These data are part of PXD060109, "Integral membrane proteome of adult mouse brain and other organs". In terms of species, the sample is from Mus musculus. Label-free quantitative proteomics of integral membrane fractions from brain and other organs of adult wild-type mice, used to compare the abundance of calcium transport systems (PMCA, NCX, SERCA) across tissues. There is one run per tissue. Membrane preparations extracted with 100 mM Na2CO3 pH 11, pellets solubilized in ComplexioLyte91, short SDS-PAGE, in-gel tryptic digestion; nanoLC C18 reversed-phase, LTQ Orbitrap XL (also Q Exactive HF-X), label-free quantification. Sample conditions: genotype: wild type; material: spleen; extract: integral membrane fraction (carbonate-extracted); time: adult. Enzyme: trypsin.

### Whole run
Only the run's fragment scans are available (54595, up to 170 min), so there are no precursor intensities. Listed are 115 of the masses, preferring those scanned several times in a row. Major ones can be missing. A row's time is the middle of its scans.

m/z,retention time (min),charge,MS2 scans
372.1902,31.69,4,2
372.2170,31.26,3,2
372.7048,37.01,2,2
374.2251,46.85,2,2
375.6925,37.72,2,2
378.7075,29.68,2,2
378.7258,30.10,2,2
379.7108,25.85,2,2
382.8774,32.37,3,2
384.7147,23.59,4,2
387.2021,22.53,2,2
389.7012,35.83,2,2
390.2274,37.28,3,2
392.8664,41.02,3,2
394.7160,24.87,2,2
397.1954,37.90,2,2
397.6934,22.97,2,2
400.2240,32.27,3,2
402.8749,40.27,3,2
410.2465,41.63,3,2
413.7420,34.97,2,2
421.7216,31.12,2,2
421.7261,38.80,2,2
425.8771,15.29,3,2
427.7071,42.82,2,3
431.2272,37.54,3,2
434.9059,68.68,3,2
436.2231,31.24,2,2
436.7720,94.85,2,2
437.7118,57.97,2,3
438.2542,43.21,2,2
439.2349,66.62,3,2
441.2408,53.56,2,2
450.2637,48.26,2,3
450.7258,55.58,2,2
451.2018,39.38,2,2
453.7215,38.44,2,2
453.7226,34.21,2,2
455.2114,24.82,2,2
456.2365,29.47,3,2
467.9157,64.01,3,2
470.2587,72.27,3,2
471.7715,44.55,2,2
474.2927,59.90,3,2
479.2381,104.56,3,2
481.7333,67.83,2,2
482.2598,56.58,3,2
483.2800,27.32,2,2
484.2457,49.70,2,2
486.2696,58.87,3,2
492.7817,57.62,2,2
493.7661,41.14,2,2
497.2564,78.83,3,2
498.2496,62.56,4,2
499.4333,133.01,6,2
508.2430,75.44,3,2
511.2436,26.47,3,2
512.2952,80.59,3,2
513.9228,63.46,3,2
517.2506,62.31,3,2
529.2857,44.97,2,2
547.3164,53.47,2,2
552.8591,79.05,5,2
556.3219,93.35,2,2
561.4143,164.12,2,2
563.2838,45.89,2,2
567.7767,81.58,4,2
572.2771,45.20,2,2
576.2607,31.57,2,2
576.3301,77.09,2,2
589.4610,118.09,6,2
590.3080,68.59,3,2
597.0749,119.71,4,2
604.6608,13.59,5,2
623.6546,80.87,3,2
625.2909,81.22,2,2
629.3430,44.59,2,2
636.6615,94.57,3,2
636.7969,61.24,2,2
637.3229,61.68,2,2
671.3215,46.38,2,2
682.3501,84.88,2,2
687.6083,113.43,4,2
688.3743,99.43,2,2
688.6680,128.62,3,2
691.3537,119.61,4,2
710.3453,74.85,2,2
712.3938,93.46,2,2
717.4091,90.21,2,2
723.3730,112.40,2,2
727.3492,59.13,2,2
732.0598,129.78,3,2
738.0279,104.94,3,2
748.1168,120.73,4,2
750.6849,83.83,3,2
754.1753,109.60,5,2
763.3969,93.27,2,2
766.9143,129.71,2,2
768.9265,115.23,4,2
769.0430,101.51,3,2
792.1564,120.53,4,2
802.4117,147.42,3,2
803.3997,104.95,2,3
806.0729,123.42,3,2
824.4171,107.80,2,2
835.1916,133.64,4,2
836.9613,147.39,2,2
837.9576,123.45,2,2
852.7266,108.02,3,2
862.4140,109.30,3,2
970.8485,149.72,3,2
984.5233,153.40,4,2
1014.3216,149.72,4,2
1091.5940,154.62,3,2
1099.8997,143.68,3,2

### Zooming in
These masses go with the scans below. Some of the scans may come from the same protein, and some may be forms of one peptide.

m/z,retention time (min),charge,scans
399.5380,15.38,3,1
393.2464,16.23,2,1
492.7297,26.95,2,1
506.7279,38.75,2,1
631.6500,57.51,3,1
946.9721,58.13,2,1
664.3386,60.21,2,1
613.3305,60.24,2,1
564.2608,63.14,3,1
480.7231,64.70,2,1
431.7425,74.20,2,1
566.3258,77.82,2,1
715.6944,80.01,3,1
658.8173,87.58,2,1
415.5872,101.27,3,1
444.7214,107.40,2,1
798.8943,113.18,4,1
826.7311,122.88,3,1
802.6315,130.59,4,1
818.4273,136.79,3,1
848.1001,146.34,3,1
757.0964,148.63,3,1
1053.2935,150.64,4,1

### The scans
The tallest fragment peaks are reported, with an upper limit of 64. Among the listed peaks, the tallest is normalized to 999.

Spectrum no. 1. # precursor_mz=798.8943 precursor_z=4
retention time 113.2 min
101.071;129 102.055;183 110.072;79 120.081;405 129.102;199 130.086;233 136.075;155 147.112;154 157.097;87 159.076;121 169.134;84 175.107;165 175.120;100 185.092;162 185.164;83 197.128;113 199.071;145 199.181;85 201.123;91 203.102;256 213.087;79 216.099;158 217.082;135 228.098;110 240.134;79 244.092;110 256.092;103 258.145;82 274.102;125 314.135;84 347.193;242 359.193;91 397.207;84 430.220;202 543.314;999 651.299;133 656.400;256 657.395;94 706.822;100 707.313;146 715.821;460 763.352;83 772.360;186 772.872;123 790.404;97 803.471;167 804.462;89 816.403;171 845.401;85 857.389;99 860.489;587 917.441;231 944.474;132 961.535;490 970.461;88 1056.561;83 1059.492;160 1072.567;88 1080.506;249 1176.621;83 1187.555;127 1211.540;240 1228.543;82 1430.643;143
Ions assigned: 147.11: y1, 347.19: y3, 543.31: y5, 656.40: y6, 803.47: y7, 860.49: y8, 961.54: y9, 1176.62: y11, 203.10: b2, 845.40: b7, 944.47: b8, 1059.49: b9, 1187.56: b10, 651.30: b11++, 1430.64: b12, 715.82: b12++, 772.36: b13++, 129.10: y1-H2O, 130.09: y1-NH3, 258.15: y2-H2O, 1072.57: y10-NH3, 816.40: y16-H2O++, 185.09: b2-H2O, 314.14: b3-H2O, 706.82: b12-H2O++, 707.31: b12-NH3++, 763.35: b13-H2O++, 175.11: a2, 159.08: int. SA, 169.13: int. PV-CO, 197.13: int. PV, 199.07: int. SE-H2O, 216.10: int. SQ, 217.08: int. SE, 244.09: int. DQ, 397.21: int. PVAE, 101.07: Imm-Q, 102.06: Imm-E, 120.08: Imm-F
Candidates, best first: {"TTEELDRVDQNELVSASESQTGFLPVAEK": "99%"}

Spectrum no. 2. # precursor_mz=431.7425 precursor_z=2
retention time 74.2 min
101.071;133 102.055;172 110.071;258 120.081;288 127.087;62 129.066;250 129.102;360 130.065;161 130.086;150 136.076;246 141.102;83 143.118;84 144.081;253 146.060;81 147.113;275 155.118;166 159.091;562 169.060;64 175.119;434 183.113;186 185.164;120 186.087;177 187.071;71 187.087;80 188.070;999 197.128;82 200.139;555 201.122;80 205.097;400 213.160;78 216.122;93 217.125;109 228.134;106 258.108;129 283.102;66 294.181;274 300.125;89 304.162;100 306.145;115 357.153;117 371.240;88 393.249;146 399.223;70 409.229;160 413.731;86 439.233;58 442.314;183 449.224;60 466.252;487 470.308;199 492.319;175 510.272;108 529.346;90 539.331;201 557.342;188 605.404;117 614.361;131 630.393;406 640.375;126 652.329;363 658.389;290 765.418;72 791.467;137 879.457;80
Ions assigned: 205.10: y1, 306.15: y2, 371.24: b3, 470.31: b4, 557.34: b5, 658.39: b6, 187.09: y1-H2O, 539.33: b5-H2O, 640.38: b6-H2O, 442.31: a4, 529.35: a5, 630.39: a6, 159.09: Imm-W
Candidates, best first: {"RLTVSTW": "90%"}

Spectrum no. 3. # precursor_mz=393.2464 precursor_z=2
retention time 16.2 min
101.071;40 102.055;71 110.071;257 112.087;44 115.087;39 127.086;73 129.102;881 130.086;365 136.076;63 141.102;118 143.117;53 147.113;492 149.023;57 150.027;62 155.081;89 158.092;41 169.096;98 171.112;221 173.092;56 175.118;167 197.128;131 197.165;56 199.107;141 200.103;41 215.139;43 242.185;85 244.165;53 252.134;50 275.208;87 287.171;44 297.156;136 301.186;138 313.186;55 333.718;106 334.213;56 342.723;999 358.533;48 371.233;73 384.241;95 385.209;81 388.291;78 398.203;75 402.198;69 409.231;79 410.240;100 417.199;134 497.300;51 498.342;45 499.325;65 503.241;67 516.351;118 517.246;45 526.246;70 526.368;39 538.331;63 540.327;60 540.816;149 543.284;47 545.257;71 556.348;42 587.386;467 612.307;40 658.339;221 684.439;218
Ions assigned: 147.11: y1, 275.21: y2, 388.29: y3, 516.35: y4, 587.39: y5, 684.44: y6, 342.72: y6++, 199.11: b2, 398.20: b4, 129.10: y1-H2O, 130.09: y1-NH3, 498.34: y4-H2O, 499.33: y4-NH3, 334.21: y6-NH3++, 252.13: b3-H2O, 171.11: a2, 384.24: p-H2O++, 141.10: int. PA-CO, 169.10: int. PA, 200.10: int. AQ, 242.19: int. LK, 297.16: int. PAQ, 313.19: int. AQL, 410.24: int. PAQL, 538.33: int. PAQLK, 101.07: Imm-Q
Candidates, best first: {"TPAQLKK": "99%"}

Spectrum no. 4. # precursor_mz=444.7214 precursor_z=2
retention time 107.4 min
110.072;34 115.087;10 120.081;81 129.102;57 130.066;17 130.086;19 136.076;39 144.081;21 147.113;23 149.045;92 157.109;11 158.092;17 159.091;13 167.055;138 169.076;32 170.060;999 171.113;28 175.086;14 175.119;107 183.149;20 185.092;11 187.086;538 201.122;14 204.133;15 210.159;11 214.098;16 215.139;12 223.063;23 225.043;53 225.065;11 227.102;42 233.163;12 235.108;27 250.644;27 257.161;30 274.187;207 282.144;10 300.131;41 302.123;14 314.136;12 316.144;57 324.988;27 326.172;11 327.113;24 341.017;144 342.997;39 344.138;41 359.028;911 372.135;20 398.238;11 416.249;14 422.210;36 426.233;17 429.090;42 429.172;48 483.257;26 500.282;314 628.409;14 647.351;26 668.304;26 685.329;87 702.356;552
Ions assigned: none made
Candidates, best first: no confident match

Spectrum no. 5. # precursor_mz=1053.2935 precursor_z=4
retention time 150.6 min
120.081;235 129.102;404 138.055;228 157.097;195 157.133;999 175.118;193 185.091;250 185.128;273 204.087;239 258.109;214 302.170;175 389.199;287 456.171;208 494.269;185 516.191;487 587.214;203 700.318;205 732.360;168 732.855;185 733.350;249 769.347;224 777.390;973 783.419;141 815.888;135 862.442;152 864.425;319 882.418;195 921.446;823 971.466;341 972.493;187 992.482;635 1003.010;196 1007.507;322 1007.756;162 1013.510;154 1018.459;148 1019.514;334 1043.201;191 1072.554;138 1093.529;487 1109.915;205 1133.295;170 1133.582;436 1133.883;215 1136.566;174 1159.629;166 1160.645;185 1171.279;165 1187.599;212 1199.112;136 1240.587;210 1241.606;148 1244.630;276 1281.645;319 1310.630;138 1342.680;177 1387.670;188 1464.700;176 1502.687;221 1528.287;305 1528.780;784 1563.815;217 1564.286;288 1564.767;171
Ions assigned: 175.12: y1, 494.27: y4, 777.39: y7, 389.20: y7++, 864.43: y8, 921.45: y9, 992.48: y10, 1093.53: y11, 1240.59: y12, 1387.67: y13, 1502.69: y14, 815.89: y15++, 972.49: y18++, 1072.55: y20++, 1187.60: y22++, 1528.29: y28++, 1563.82: y29++, 1342.68: y38+++, 185.13: b2, 700.32: b7, 971.47: b10, 862.44: b17++, 157.13: a2, 157.10: int. PS-CO, 185.09: int. PS, 516.19: int. PSSED, 120.08: Imm-F, 1528.78: y28++ 13C
Candidates, best first: {"ALPSSEDLASLAPDLDKITESLSLLKDFFTAGSPGETAFR": "99%"}

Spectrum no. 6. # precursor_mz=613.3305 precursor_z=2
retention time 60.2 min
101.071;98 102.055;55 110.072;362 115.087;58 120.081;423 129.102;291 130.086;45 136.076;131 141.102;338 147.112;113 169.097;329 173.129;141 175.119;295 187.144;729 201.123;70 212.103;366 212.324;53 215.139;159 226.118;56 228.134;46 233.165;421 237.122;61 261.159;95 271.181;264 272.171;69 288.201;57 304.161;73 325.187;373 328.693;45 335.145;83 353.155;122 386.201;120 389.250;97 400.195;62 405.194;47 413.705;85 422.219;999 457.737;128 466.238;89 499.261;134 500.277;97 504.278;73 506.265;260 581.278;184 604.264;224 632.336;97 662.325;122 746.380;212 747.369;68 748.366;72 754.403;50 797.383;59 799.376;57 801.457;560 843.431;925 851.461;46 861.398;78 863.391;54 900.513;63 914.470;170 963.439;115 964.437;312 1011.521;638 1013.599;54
Ions assigned: 175.12: y1, 288.20: y2, 389.25: y3, 504.28: y4, 632.34: y5, 746.38: y6, 843.43: y7, 422.22: y7++, 914.47: y8, 457.74: y8++, 1011.52: y9, 506.27: y9++, 215.14: b2, 413.71: y7-NH3++, 187.14: a2, 141.10: int. PA-CO, 169.10: int. PA, 212.10: int. PN, 101.07: Imm-Q
Candidates, best first: {"TLPAPNQDTLR": "99%"}

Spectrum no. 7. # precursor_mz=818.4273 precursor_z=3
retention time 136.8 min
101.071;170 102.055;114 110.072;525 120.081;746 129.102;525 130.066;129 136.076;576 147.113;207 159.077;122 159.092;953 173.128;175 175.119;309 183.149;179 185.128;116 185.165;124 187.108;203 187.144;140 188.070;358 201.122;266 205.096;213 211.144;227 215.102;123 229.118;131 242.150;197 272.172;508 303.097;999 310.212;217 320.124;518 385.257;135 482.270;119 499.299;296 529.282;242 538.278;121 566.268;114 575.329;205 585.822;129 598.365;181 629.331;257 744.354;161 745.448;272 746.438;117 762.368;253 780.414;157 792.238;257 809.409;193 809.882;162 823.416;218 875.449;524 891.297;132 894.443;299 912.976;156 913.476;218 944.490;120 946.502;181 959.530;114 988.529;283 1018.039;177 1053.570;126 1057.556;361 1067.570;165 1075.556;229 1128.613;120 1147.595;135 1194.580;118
Ions assigned: none made
Candidates, best first: no peptide assigned

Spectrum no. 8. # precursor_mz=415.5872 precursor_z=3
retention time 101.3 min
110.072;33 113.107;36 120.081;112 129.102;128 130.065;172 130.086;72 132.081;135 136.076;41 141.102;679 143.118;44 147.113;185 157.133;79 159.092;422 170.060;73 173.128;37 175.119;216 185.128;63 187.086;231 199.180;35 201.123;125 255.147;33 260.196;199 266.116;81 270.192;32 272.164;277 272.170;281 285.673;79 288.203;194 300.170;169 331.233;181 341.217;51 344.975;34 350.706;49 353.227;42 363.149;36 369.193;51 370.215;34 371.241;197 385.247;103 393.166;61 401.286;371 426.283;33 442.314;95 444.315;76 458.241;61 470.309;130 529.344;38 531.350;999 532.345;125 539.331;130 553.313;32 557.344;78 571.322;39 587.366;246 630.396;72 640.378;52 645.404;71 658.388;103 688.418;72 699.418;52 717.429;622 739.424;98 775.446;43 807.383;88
Relative to scan 2, the neutral mass is about 382.27 Da heavier. The peaks in common include that scan's b3, b4, b5 and b6. Shifted by that mass: scan 2's y1 to 587.37 (y4 here), y2 to 688.42 (y5 here).
Ions assigned: 175.12: y1, 288.20: y2, 401.29: y3, 587.37: y4, 688.42: y5, 775.45: y6, 270.19: b2, 371.24: b3, 470.31: b4, 557.34: b5, 658.39: b6, 285.67: y4-NH3++, 353.23: b3-H2O, 539.33: b5-H2O, 640.38: b6-H2O, 442.31: a4, 529.34: a5, 630.40: a6, 159.09: Imm-W
Candidates, best first: {"RLTVSTWLLR": "99%"}
Probable second peptide in the scan: LWSLALK (2+), giving 147.11: y1, 260.20: y2, 300.17: b2, 331.23: y3, 444.32: y4, 531.35: y5, 571.32: b5, 717.43: y6

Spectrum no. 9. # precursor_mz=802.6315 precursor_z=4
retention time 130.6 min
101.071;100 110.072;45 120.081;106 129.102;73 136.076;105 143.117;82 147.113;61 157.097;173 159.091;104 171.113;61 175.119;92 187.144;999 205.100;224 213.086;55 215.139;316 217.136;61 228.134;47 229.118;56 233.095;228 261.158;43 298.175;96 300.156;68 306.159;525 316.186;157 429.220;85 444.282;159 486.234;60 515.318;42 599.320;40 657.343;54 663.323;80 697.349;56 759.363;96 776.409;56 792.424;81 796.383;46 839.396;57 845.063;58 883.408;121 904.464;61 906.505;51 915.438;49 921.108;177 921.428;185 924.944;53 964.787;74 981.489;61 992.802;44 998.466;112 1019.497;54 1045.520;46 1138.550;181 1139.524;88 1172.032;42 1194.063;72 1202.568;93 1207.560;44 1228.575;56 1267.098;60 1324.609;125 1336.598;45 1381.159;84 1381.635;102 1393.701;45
Ions assigned: 175.12: y1, 306.16: y2, 663.32: y5, 776.41: y6, 904.46: y7, 1019.50: y8, 1207.56: y10, 1336.60: y11, 924.94: y15++, 981.49: y16++, 1045.52: y17++, 697.35: y17+++, 1138.55: y19++, 759.36: y19+++, 1202.57: y20++, 1267.10: y21++, 845.06: y21+++, 1324.61: y22++, 883.41: y22+++, 1381.16: y23++, 921.11: y23+++, 964.79: y24+++, 998.47: y25+++, 215.14: b2, 316.19: b3, 1194.06: y20-NH3++, 298.18: b3-H2O, 429.22: b4-H2O, 1228.58: b11-H2O, 187.14: a2, 205.10: int. TM-CO, 228.13: int. LN, 229.12: int. LD, 233.10: int. TM, 101.07: Imm-Q
Candidates, best first: {"TITMLDEQGEQLNRIEEGMDQINKDMR": "99%"}
Probable second peptide in the scan: GLEWIGEINPDSSTINYAPSLK (3+), giving 147.11: y1, 171.11: b2, 300.16: b3, 444.28: y4, 486.23: b4, 515.32: y5, 599.32: b5, 792.42: y7

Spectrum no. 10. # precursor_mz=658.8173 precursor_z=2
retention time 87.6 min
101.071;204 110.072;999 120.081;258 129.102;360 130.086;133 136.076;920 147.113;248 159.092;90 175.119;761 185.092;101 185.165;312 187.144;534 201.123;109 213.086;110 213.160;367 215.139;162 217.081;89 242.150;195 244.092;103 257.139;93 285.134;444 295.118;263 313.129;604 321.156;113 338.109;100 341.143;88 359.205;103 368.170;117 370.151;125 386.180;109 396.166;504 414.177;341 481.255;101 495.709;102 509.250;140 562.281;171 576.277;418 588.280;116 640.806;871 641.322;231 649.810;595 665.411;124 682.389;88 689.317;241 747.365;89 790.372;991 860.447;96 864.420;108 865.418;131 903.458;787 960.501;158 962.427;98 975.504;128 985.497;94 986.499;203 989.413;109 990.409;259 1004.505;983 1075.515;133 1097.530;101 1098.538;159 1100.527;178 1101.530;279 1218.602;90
Ions assigned: 175.12: y1, 588.28: y4, 790.37: y6, 903.46: y7, 1004.51: y8, 313.13: b2, 414.18: b3, 321.16: y2-NH3, 986.50: y8-H2O, 562.28: y9-H2O++, 295.12: b2-H2O, 396.17: b3-H2O, 509.25: b4-H2O, 285.13: a2, 386.18: a3, 649.81: p-H2O++, 187.14: int. TI-CO, 215.14: int. TI, 110.07: Imm-H, 120.08: Imm-F, 136.08: Imm-Y
Candidates, best first: {"(+27.99)-FHTITTSYYR": "85%"}

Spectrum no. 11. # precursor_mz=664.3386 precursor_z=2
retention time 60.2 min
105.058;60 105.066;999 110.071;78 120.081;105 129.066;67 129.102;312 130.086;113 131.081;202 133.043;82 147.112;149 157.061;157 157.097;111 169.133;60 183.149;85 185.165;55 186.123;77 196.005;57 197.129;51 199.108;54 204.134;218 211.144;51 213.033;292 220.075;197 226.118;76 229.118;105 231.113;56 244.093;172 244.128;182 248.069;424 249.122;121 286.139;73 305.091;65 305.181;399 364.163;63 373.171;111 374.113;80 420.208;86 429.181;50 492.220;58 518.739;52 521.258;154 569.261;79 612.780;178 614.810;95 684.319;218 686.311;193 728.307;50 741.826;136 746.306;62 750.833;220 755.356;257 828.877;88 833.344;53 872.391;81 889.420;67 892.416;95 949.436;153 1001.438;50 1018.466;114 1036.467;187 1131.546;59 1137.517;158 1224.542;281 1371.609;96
Ions assigned: 147.11: y1, 889.42: y8, 1018.47: y9, 1131.55: y10, 614.81: y11++, 197.13: b2, 129.10: y1-H2O, 130.09: y1-NH3, 872.39: y8-NH3, 1001.44: y9-NH3, 169.13: a2
Candidates, best first: {"VPLEVQEADEAK": "80%"}
Probable second peptide in the scan: SC(+57.02)SGVEFSTSGHAYTDTGK (3+), giving 204.13: y2, 248.07: b2, 305.18: y3, 420.21: y4, 521.26: y5, 684.32: y6, 755.36: y7, 892.42: y8, 949.44: y9, 1036.47: y10, 1137.52: y11, 1224.54: y12, 1371.61: y13

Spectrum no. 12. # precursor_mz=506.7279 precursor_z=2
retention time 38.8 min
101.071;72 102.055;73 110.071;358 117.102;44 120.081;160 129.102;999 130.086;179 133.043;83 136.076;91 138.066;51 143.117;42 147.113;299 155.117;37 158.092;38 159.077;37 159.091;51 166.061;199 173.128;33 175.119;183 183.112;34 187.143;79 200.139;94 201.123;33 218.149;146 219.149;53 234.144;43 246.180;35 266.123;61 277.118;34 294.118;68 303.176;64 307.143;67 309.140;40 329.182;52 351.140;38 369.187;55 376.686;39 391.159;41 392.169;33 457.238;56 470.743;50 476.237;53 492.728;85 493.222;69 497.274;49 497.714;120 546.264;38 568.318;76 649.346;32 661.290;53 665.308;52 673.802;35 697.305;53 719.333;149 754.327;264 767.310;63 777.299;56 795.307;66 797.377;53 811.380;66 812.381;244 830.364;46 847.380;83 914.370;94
Ions assigned: 147.11: y1, 218.15: y2, 476.24: y4, 719.33: y6, 166.06: b1, 294.12: b2, 351.14: b3, 795.31: b6, 129.10: y1-H2O, 130.09: y1-NH3, 200.14: y2-H2O, 201.12: y2-NH3, 329.18: y3-H2O, 830.36: y7-NH3, 777.30: b6-H2O, 138.07: a1, 266.12: a2, 767.31: a6, 101.07: Imm-Q, 102.06: Imm-E, 110.07: Imm-H, 159.09: Imm-W
Candidates, best first: {"(+27.99)-HQGWEEAK": "90%"}

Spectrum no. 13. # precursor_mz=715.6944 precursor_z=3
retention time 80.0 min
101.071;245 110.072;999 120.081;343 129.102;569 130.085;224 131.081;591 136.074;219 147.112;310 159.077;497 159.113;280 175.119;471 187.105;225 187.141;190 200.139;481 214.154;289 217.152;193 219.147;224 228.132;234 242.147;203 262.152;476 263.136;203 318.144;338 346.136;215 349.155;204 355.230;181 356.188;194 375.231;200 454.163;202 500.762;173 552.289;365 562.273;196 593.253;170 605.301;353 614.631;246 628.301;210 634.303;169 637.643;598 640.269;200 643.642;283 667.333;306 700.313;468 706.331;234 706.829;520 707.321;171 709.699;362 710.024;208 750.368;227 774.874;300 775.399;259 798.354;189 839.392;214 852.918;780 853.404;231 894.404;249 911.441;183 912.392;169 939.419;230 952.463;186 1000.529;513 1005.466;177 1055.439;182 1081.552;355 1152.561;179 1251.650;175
Ions assigned: 217.15: y2, 894.40: y8, 159.08: b2, 798.35: b8, 911.44: b9, 1251.65: b13, 852.92: b17++, 131.08: a2, 709.70: p-H2O+++, 710.02: p-NH3+++, 228.13: int. AGV, 242.15: int. LAG, 355.23: int. ILAG, 454.16: int. HSND, 110.07: Imm-H
Candidates, best first: {"SASSLNHTILAGVHSNDHSVV": "90%"}

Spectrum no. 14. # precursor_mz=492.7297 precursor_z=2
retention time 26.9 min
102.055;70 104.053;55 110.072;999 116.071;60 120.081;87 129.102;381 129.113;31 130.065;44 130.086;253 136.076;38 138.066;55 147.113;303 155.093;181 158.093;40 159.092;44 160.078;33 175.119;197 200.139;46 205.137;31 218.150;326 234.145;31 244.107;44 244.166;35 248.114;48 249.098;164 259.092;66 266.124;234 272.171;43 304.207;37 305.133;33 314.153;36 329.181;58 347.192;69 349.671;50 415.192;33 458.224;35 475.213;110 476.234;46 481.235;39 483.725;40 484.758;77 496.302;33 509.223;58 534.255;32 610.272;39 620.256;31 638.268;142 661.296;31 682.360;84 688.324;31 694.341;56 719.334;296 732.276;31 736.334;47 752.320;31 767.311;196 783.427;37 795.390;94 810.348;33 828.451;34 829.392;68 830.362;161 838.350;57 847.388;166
Against scan 12, the neutral mass is about 28.00 Da lighter. Shared peaks include that scan's y1, y2, y4 and y6. Shifted by that mass: that scan's b2 to 266.12, b6 to 767.31.
Ions assigned: 147.11: y1, 218.15: y2, 347.19: y3, 476.23: y4, 719.33: y6, 847.39: y7, 266.12: b2, 509.22: b4, 638.27: b5, 767.31: b6, 838.35: b7, 129.10: y1-H2O, 130.09: y1-NH3, 200.14: y2-H2O, 329.18: y3-H2O, 458.22: y4-H2O, 830.36: y7-NH3, 415.19: y7-H2O++, 248.11: b2-H2O, 249.10: b2-NH3, 305.13: b3-H2O, 620.26: b5-H2O, 610.27: a5, 810.35: a7, 483.73: p-H2O++, 244.11: int. GW, 259.09: int. EE, 102.06: Imm-E, 110.07: Imm-H, 159.09: Imm-W
Candidates, best first: {"HQGWEEAK": "99%"}

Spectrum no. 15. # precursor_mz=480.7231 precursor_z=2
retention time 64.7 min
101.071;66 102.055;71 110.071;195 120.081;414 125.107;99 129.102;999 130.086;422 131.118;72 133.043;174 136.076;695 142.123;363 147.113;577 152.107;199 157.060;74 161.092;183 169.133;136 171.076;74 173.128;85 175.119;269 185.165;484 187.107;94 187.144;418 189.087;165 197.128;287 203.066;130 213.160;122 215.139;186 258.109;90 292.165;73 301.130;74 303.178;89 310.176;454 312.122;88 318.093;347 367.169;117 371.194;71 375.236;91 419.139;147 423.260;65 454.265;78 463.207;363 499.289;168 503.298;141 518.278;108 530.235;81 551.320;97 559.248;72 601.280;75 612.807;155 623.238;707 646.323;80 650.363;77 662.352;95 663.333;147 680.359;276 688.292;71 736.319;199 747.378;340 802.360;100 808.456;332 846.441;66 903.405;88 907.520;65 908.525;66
Ions assigned: 175.12: y1, 303.18: y2, 463.21: y3, 623.24: y4, 312.12: y4++, 736.32: y5, 197.13: a2, 101.07: Imm-Q, 133.04: Imm-C(cam)
Candidates, best first: {"(-17.03)-QILC(+57.02)C(+57.02)QR": "99%"}
Probable second peptide in the scan: LTSDDVKEQIYK (3+), giving 147.11: y1, 215.14: b2, 310.18: y2, 423.26: y3, 551.32: y4, 680.36: y5, 808.46: y6, 907.52: y7

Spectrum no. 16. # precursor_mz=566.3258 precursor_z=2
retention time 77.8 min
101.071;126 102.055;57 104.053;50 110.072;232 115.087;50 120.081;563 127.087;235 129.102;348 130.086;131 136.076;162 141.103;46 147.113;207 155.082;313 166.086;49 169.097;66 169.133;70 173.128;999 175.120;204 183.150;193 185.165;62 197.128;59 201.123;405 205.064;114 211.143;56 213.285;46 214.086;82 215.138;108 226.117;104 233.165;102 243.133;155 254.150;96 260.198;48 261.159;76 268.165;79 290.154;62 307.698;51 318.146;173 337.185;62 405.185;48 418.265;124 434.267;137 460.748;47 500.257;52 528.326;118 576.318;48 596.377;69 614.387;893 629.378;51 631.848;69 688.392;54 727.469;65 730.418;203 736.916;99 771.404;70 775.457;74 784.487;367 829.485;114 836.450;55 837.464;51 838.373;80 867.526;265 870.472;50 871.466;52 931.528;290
Ions assigned: 147.11: y1, 260.20: y2, 418.27: y4, 614.39: y6, 307.70: y6++, 727.47: y7, 784.49: y8, 931.53: y9, 201.12: b2, 405.19: b4, 771.40: b8, 129.10: y1-H2O, 130.09: y1-NH3, 596.38: y6-H2O, 867.53: y9-CH4SO, 500.26: b5-H2O, 173.13: a2, 169.13: int. PV-CO, 183.15: int. LP-CO, 197.13: int. PV, 205.06: int. M(+15.99)G, 211.14: int. LP, 215.14: int. TL, 254.15: int. PVG, 268.17: int. GLP, 318.15: int. M(+15.99)GL, 104.05: Imm-M
Candidates, best first: {"TVM(+15.99)GLPVGTLK": "99%"}
Probable second peptide in the scan: GPAPLGTFQVTTPQRK (3+), giving 155.08: b2, 226.12: b3, 528.33: y4, 730.42: y6, 829.49: y7

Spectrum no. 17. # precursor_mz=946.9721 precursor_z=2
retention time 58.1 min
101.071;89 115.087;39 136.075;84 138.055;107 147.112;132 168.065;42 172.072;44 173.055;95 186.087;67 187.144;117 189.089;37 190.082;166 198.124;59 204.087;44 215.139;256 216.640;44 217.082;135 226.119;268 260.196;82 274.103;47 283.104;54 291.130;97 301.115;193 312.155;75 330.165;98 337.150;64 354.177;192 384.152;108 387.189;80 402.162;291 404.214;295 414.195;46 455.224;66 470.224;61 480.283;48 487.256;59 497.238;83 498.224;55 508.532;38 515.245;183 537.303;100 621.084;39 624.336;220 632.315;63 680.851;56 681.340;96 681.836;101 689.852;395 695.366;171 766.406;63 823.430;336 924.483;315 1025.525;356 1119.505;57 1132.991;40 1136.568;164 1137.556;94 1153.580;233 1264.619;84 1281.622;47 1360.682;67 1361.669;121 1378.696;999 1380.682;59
Ions assigned: 147.11: y1, 260.20: y2, 480.28: y4, 537.30: y5, 624.34: y6, 695.37: y7, 766.41: y8, 823.43: y9, 924.48: y10, 1025.53: y11, 1153.58: y12, 1378.70: y14, 689.85: y14++, 215.14: b2, 330.17: b3, 387.19: b4, 515.25: b5, 1136.57: y12-NH3, 1264.62: y13-NH3, 632.32: y13-H2O++, 1360.68: y14-H2O, 1361.67: y14-NH3, 680.85: y14-H2O++, 681.34: y14-NH3++, 312.16: b3-H2O, 497.24: b5-H2O, 498.22: b5-NH3, 187.14: a2, 173.06: int. N(+0.98)G, 186.09: int. GQ, 189.09: int. TN(+0.98)-CO, 198.12: int. QP-CO, 217.08: int. TN(+0.98), 226.12: int. QP, 274.10: int. TN(+0.98)G, 301.12: int. N(+0.98)GQ, 354.18: int. QPQ, 402.16: int. TN(+0.98)GQ, 455.22: int. PQQT, 101.07: Imm-Q, 136.08: Imm-Y, 681.84: y14-NH3++ 13C
Candidates, best first: {"ITN(+0.98)GQPQQTTGAASGGYIK": "99%"}

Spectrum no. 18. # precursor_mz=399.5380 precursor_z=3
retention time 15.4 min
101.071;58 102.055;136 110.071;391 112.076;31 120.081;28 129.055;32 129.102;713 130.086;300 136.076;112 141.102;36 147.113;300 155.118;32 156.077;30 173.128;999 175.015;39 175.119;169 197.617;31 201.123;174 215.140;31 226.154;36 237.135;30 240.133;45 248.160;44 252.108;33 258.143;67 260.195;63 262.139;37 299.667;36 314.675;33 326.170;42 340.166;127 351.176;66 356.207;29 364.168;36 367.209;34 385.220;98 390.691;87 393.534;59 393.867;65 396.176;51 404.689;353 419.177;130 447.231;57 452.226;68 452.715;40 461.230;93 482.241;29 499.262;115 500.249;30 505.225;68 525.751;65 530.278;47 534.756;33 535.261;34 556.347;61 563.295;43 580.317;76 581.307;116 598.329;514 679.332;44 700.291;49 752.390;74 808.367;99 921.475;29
Ions assigned: 147.11: y1, 452.23: y7++, 530.28: y8++, 679.33: b5, 340.17: b5++, 808.37: b6, 404.69: b6++, 461.23: b7++, 525.75: b8++, 129.10: y1-H2O, 130.09: y1-NH3, 258.14: y2-H2O, 396.18: b6-NH3++, 452.72: b7-NH3++, 393.53: p-H2O+++, 393.87: p-NH3+++, 101.07: Imm-Q, 102.06: Imm-E, 110.07: Imm-H
Candidates, best first: {"HRQEQELEK": "99%"}

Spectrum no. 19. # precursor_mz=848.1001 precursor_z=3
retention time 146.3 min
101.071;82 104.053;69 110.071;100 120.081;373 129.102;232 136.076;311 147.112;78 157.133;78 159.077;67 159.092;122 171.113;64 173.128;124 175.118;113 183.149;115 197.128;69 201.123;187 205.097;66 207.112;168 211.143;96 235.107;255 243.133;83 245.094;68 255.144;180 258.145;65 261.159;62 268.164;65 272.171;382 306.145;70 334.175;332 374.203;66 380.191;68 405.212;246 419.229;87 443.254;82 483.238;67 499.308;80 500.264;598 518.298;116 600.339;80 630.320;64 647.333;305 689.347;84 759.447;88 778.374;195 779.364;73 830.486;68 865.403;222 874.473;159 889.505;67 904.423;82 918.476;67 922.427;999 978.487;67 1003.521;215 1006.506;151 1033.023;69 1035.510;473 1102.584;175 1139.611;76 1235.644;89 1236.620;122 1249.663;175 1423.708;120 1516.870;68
Ions assigned: 175.12: y1, 272.17: y2, 500.26: y4, 647.33: y5, 778.37: y6, 865.40: y7, 922.43: y8, 1035.51: y9, 1423.71: y13, 235.11: b2, 334.18: b3, 405.21: b4, 518.30: b5, 1006.51: b10, 255.14: y2-NH3, 483.24: y4-NH3, 904.42: y8-H2O, 207.11: a2, 171.11: int. AV, 173.13: int. SL-CO, 201.12: int. SL, 258.15: int. IGS, 104.05: Imm-M, 120.08: Imm-F, 136.08: Imm-Y
Candidates, best first: {"YAVAIGSLC(+57.02)ALSTSLLGSMFPMPR": "99%"}

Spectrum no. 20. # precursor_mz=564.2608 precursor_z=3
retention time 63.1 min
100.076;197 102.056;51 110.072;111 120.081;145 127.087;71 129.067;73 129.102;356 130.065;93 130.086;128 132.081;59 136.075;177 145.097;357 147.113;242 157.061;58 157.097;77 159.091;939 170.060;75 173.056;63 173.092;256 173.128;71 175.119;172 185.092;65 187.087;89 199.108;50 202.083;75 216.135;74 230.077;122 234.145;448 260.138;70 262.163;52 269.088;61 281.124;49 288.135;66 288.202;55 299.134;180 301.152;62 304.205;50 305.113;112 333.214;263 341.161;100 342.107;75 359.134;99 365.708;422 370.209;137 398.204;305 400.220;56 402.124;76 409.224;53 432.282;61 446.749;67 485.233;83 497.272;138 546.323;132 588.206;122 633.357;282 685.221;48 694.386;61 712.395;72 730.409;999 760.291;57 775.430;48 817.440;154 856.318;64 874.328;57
Ions assigned: 147.11: y1, 234.15: y2, 333.21: y3, 432.28: y4, 546.32: y5, 633.36: y6, 730.41: y7, 365.71: y7++, 817.44: y8, 409.22: y8++, 173.09: b2, 760.29: b8, 874.33: b9, 129.10: y1-H2O, 130.09: y1-NH3, 216.14: y2-H2O, 712.40: y7-H2O, 400.22: y8-H2O++, 341.16: b3-H2O, 856.32: b9-H2O, 145.10: a2, 157.10: int. SP-CO, 173.06: int. GD, 185.09: int. SP, 202.08: int. NS, 230.08: int. DN, 260.14: int. TW-CO, 281.12: int. NSP-H2O, 288.14: int. TW, 299.13: int. NSP, 301.15: int. SNV, 359.13: int. WGD, 398.20: int. PSNV, 497.27: int. PSNVV, 159.09: Imm-W
Candidates, best first: {"ATWGDGGDNSPSNVVSK": "99%"}

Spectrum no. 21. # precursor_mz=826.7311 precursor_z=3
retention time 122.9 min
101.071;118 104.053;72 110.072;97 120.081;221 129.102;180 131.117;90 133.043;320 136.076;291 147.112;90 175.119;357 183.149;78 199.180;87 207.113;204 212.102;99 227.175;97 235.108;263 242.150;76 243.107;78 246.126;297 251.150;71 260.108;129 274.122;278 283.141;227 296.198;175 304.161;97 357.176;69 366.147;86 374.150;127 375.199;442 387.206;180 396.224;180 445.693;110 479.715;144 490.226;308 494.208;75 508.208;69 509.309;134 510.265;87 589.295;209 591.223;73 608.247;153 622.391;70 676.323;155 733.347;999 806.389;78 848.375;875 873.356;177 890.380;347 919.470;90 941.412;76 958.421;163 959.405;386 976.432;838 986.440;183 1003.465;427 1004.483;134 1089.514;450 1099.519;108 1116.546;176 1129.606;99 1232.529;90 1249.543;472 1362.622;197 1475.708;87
Ions assigned: 175.12: y1, 304.16: y2, 375.20: y3, 490.23: y4, 589.30: y5, 676.32: y6, 733.35: y7, 848.38: y8, 976.43: y9, 1089.51: y10, 1249.54: y11, 1362.62: y12, 1475.71: y13, 235.11: b2, 366.15: b3, 494.21: b4, 608.25: b5, 890.38: b8, 1003.47: b9, 1116.55: b10, 958.42: y9-H2O, 959.41: y9-NH3, 479.72: y9-H2O++, 1232.53: y11-NH3, 591.22: b5-NH3, 873.36: b8-NH3, 986.44: b9-NH3, 1099.52: b10-NH3, 207.11: a2, 199.18: int. II-CO, 212.10: int. NP, 227.18: int. II, 242.15: int. IQ, 243.11: int. QN, 246.13: int. LC(+57.02)-CO, 260.11: int. MQ, 274.12: int. LC(+57.02), 283.14: int. PNA, 357.18: int. IQD, 374.15: int. MQN, 387.21: int. ILC(+57.02), 396.22: int. PNAI, 509.31: int. PNAII, 622.39: int. PNAIIL, 101.07: Imm-Q, 104.05: Imm-M, 133.04: Imm-C(cam), 136.08: Imm-Y
Candidates, best first: {"AYMQNPNAIILC(+57.02)IQDGSVDAER": "99%"}

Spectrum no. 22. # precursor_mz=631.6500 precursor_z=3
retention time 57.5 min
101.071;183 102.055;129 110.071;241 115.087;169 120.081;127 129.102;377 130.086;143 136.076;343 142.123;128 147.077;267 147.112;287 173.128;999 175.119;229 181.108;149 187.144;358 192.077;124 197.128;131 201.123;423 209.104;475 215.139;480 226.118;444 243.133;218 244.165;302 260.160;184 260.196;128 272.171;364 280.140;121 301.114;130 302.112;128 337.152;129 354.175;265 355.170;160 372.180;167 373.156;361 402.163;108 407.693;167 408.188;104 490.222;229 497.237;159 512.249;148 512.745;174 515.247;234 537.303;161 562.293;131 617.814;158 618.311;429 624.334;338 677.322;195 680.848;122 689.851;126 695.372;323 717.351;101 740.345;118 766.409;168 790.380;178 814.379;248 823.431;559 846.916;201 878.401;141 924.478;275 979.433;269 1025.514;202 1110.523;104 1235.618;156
Same neutral mass as scan 17, in a different charge state. The peaks in common include that scan's y2, y5, y6, y7, y8, y9, y10 and y14++.
Ions assigned: 147.11: y1, 260.20: y2, 537.30: y5, 624.33: y6, 695.37: y7, 766.41: y8, 823.43: y9, 924.48: y10, 689.85: y14++, 215.14: b2, 515.25: b5, 129.10: y1-H2O, 130.09: y1-NH3, 680.85: y14-H2O++, 197.13: b2-H2O, 497.24: b5-H2O, 187.14: a2, 301.11: int. N(+0.98)GQ, 354.18: int. QPQ, 402.16: int. TN(+0.98)GQ, 101.07: Imm-Q, 136.08: Imm-Y
Candidates, best first: {"ITN(+0.98)GQPQQTTGAASGGYIK": "95%"}

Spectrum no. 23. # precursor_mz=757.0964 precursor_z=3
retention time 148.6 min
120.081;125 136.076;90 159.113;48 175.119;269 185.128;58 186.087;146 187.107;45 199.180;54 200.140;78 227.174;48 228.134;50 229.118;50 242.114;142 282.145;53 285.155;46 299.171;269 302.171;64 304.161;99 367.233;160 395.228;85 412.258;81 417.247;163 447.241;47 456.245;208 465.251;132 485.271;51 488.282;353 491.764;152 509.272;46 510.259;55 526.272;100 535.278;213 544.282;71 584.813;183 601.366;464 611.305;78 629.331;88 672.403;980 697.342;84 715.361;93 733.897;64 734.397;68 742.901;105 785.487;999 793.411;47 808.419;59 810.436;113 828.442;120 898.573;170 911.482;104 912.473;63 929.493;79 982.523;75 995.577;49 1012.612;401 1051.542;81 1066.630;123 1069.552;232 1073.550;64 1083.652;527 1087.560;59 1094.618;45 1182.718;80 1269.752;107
Ions assigned: 175.12: y1, 304.16: y2, 417.25: y3, 488.28: y4, 601.37: y5, 672.40: y6, 785.49: y7, 898.57: y8, 1012.61: y9, 1083.65: y10, 1182.72: y11, 1269.75: y12, 186.09: b2, 299.17: b3, 412.26: b4, 715.36: b7, 828.44: b8, 929.49: b9, 1087.56: b11, 1066.63: y10-NH3, 282.15: b3-NH3, 395.23: b4-NH3, 509.27: b5-H2O, 510.26: b5-NH3, 611.31: b6-NH3, 810.44: b8-H2O, 911.48: b9-H2O, 912.47: b9-NH3, 982.52: b10-H2O, 1069.55: b11-H2O, 159.11: int. SV-CO, 185.13: int. LA, 187.11: int. SV, 199.18: int. LI-CO, 200.14: int. NL-CO, 227.17: int. LI, 228.13: int. NL, 229.12: int. ID, 285.16: int. VAN, 302.17: int. TSL
Candidates, best first: {"QGLIDTSLTASVANLLAIAIER": "99%"}

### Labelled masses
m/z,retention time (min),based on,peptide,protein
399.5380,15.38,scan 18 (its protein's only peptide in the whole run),HRQEQELEK,Hdac4 (rests on one peptide)
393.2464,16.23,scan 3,TPAQLKK,Vars1
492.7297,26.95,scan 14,HQGWEEAK,Slc7a1
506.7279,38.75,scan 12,(+27.99)-HQGWEEAK,Slc7a1
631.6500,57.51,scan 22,ITN(+0.98)GQPQQTTGAASGGYIK,Snap23
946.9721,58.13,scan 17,ITN(+0.98)GQPQQTTGAASGGYIK,Snap23
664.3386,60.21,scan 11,VPLEVQEADEAK (uncertain),"Vars1, if the peptide is right"
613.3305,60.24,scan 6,TLPAPNQDTLR,Arhgap27
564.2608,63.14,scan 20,ATWGDGGDNSPSNVVSK,Snap23
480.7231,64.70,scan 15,(-17.03)-QILC(+57.02)C(+57.02)QR,Lpar1
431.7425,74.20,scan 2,RLTVSTW,Lpar1
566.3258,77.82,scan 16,TVM(+15.99)GLPVGTLK,Entpd2
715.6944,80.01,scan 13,SASSLNHTILAGVHSNDHSVV,Lpar1
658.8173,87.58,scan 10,(+27.99)-FHTITTSYYR,Rab10
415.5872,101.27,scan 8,RLTVSTWLLR,Lpar1
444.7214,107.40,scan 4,unassigned,-
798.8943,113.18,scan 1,TTEELDRVDQNELVSASESQTGFLPVAEK,Slc7a1
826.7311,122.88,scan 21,AYMQNPNAIILC(+57.02)IQDGSVDAER,Opa1
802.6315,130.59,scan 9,TITMLDEQGEQLNRIEEGMDQINKDMR,Snap23
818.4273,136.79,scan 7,unassigned,-
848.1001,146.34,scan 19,YAVAIGSLC(+57.02)ALSTSLLGSMFPMPR,Slc7a1
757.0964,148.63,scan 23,QGLIDTSLTASVANLLAIAIER,Lpar1
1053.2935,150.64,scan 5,ALPSSEDLASLAPDLDKITESLSLLKDFFTAGSPGETAFR,Opa1

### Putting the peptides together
- Scans 1, 12, 14 and 19: 3 peptides of High affinity cationic amino acid transporter 1 (Slc7a1, Q09143). These scans cover residues 322-353 and 439-467 of its 622 residues.
- Scans 2, 8, 13, 15 and 23: 5 peptides of Lysophosphatidic acid receptor 1 (Lpar1, P61793). These scans cover residues 115-146, 324-330 and 344-364 of its 364 residues.
- Scans 5 and 21: 2 peptides of Dynamin-like GTPase OPA1, mitochondrial (Opa1, P58281). These scans cover residues 155-194 and 424-445 of its 960 residues.
- Scans 9, 17, 20 and 22: 3 peptides of Synaptosomal-associated protein 23 (Snap23, O09044). These scans cover residues 41-67, 101-117 and 122-140 of its 210 residues.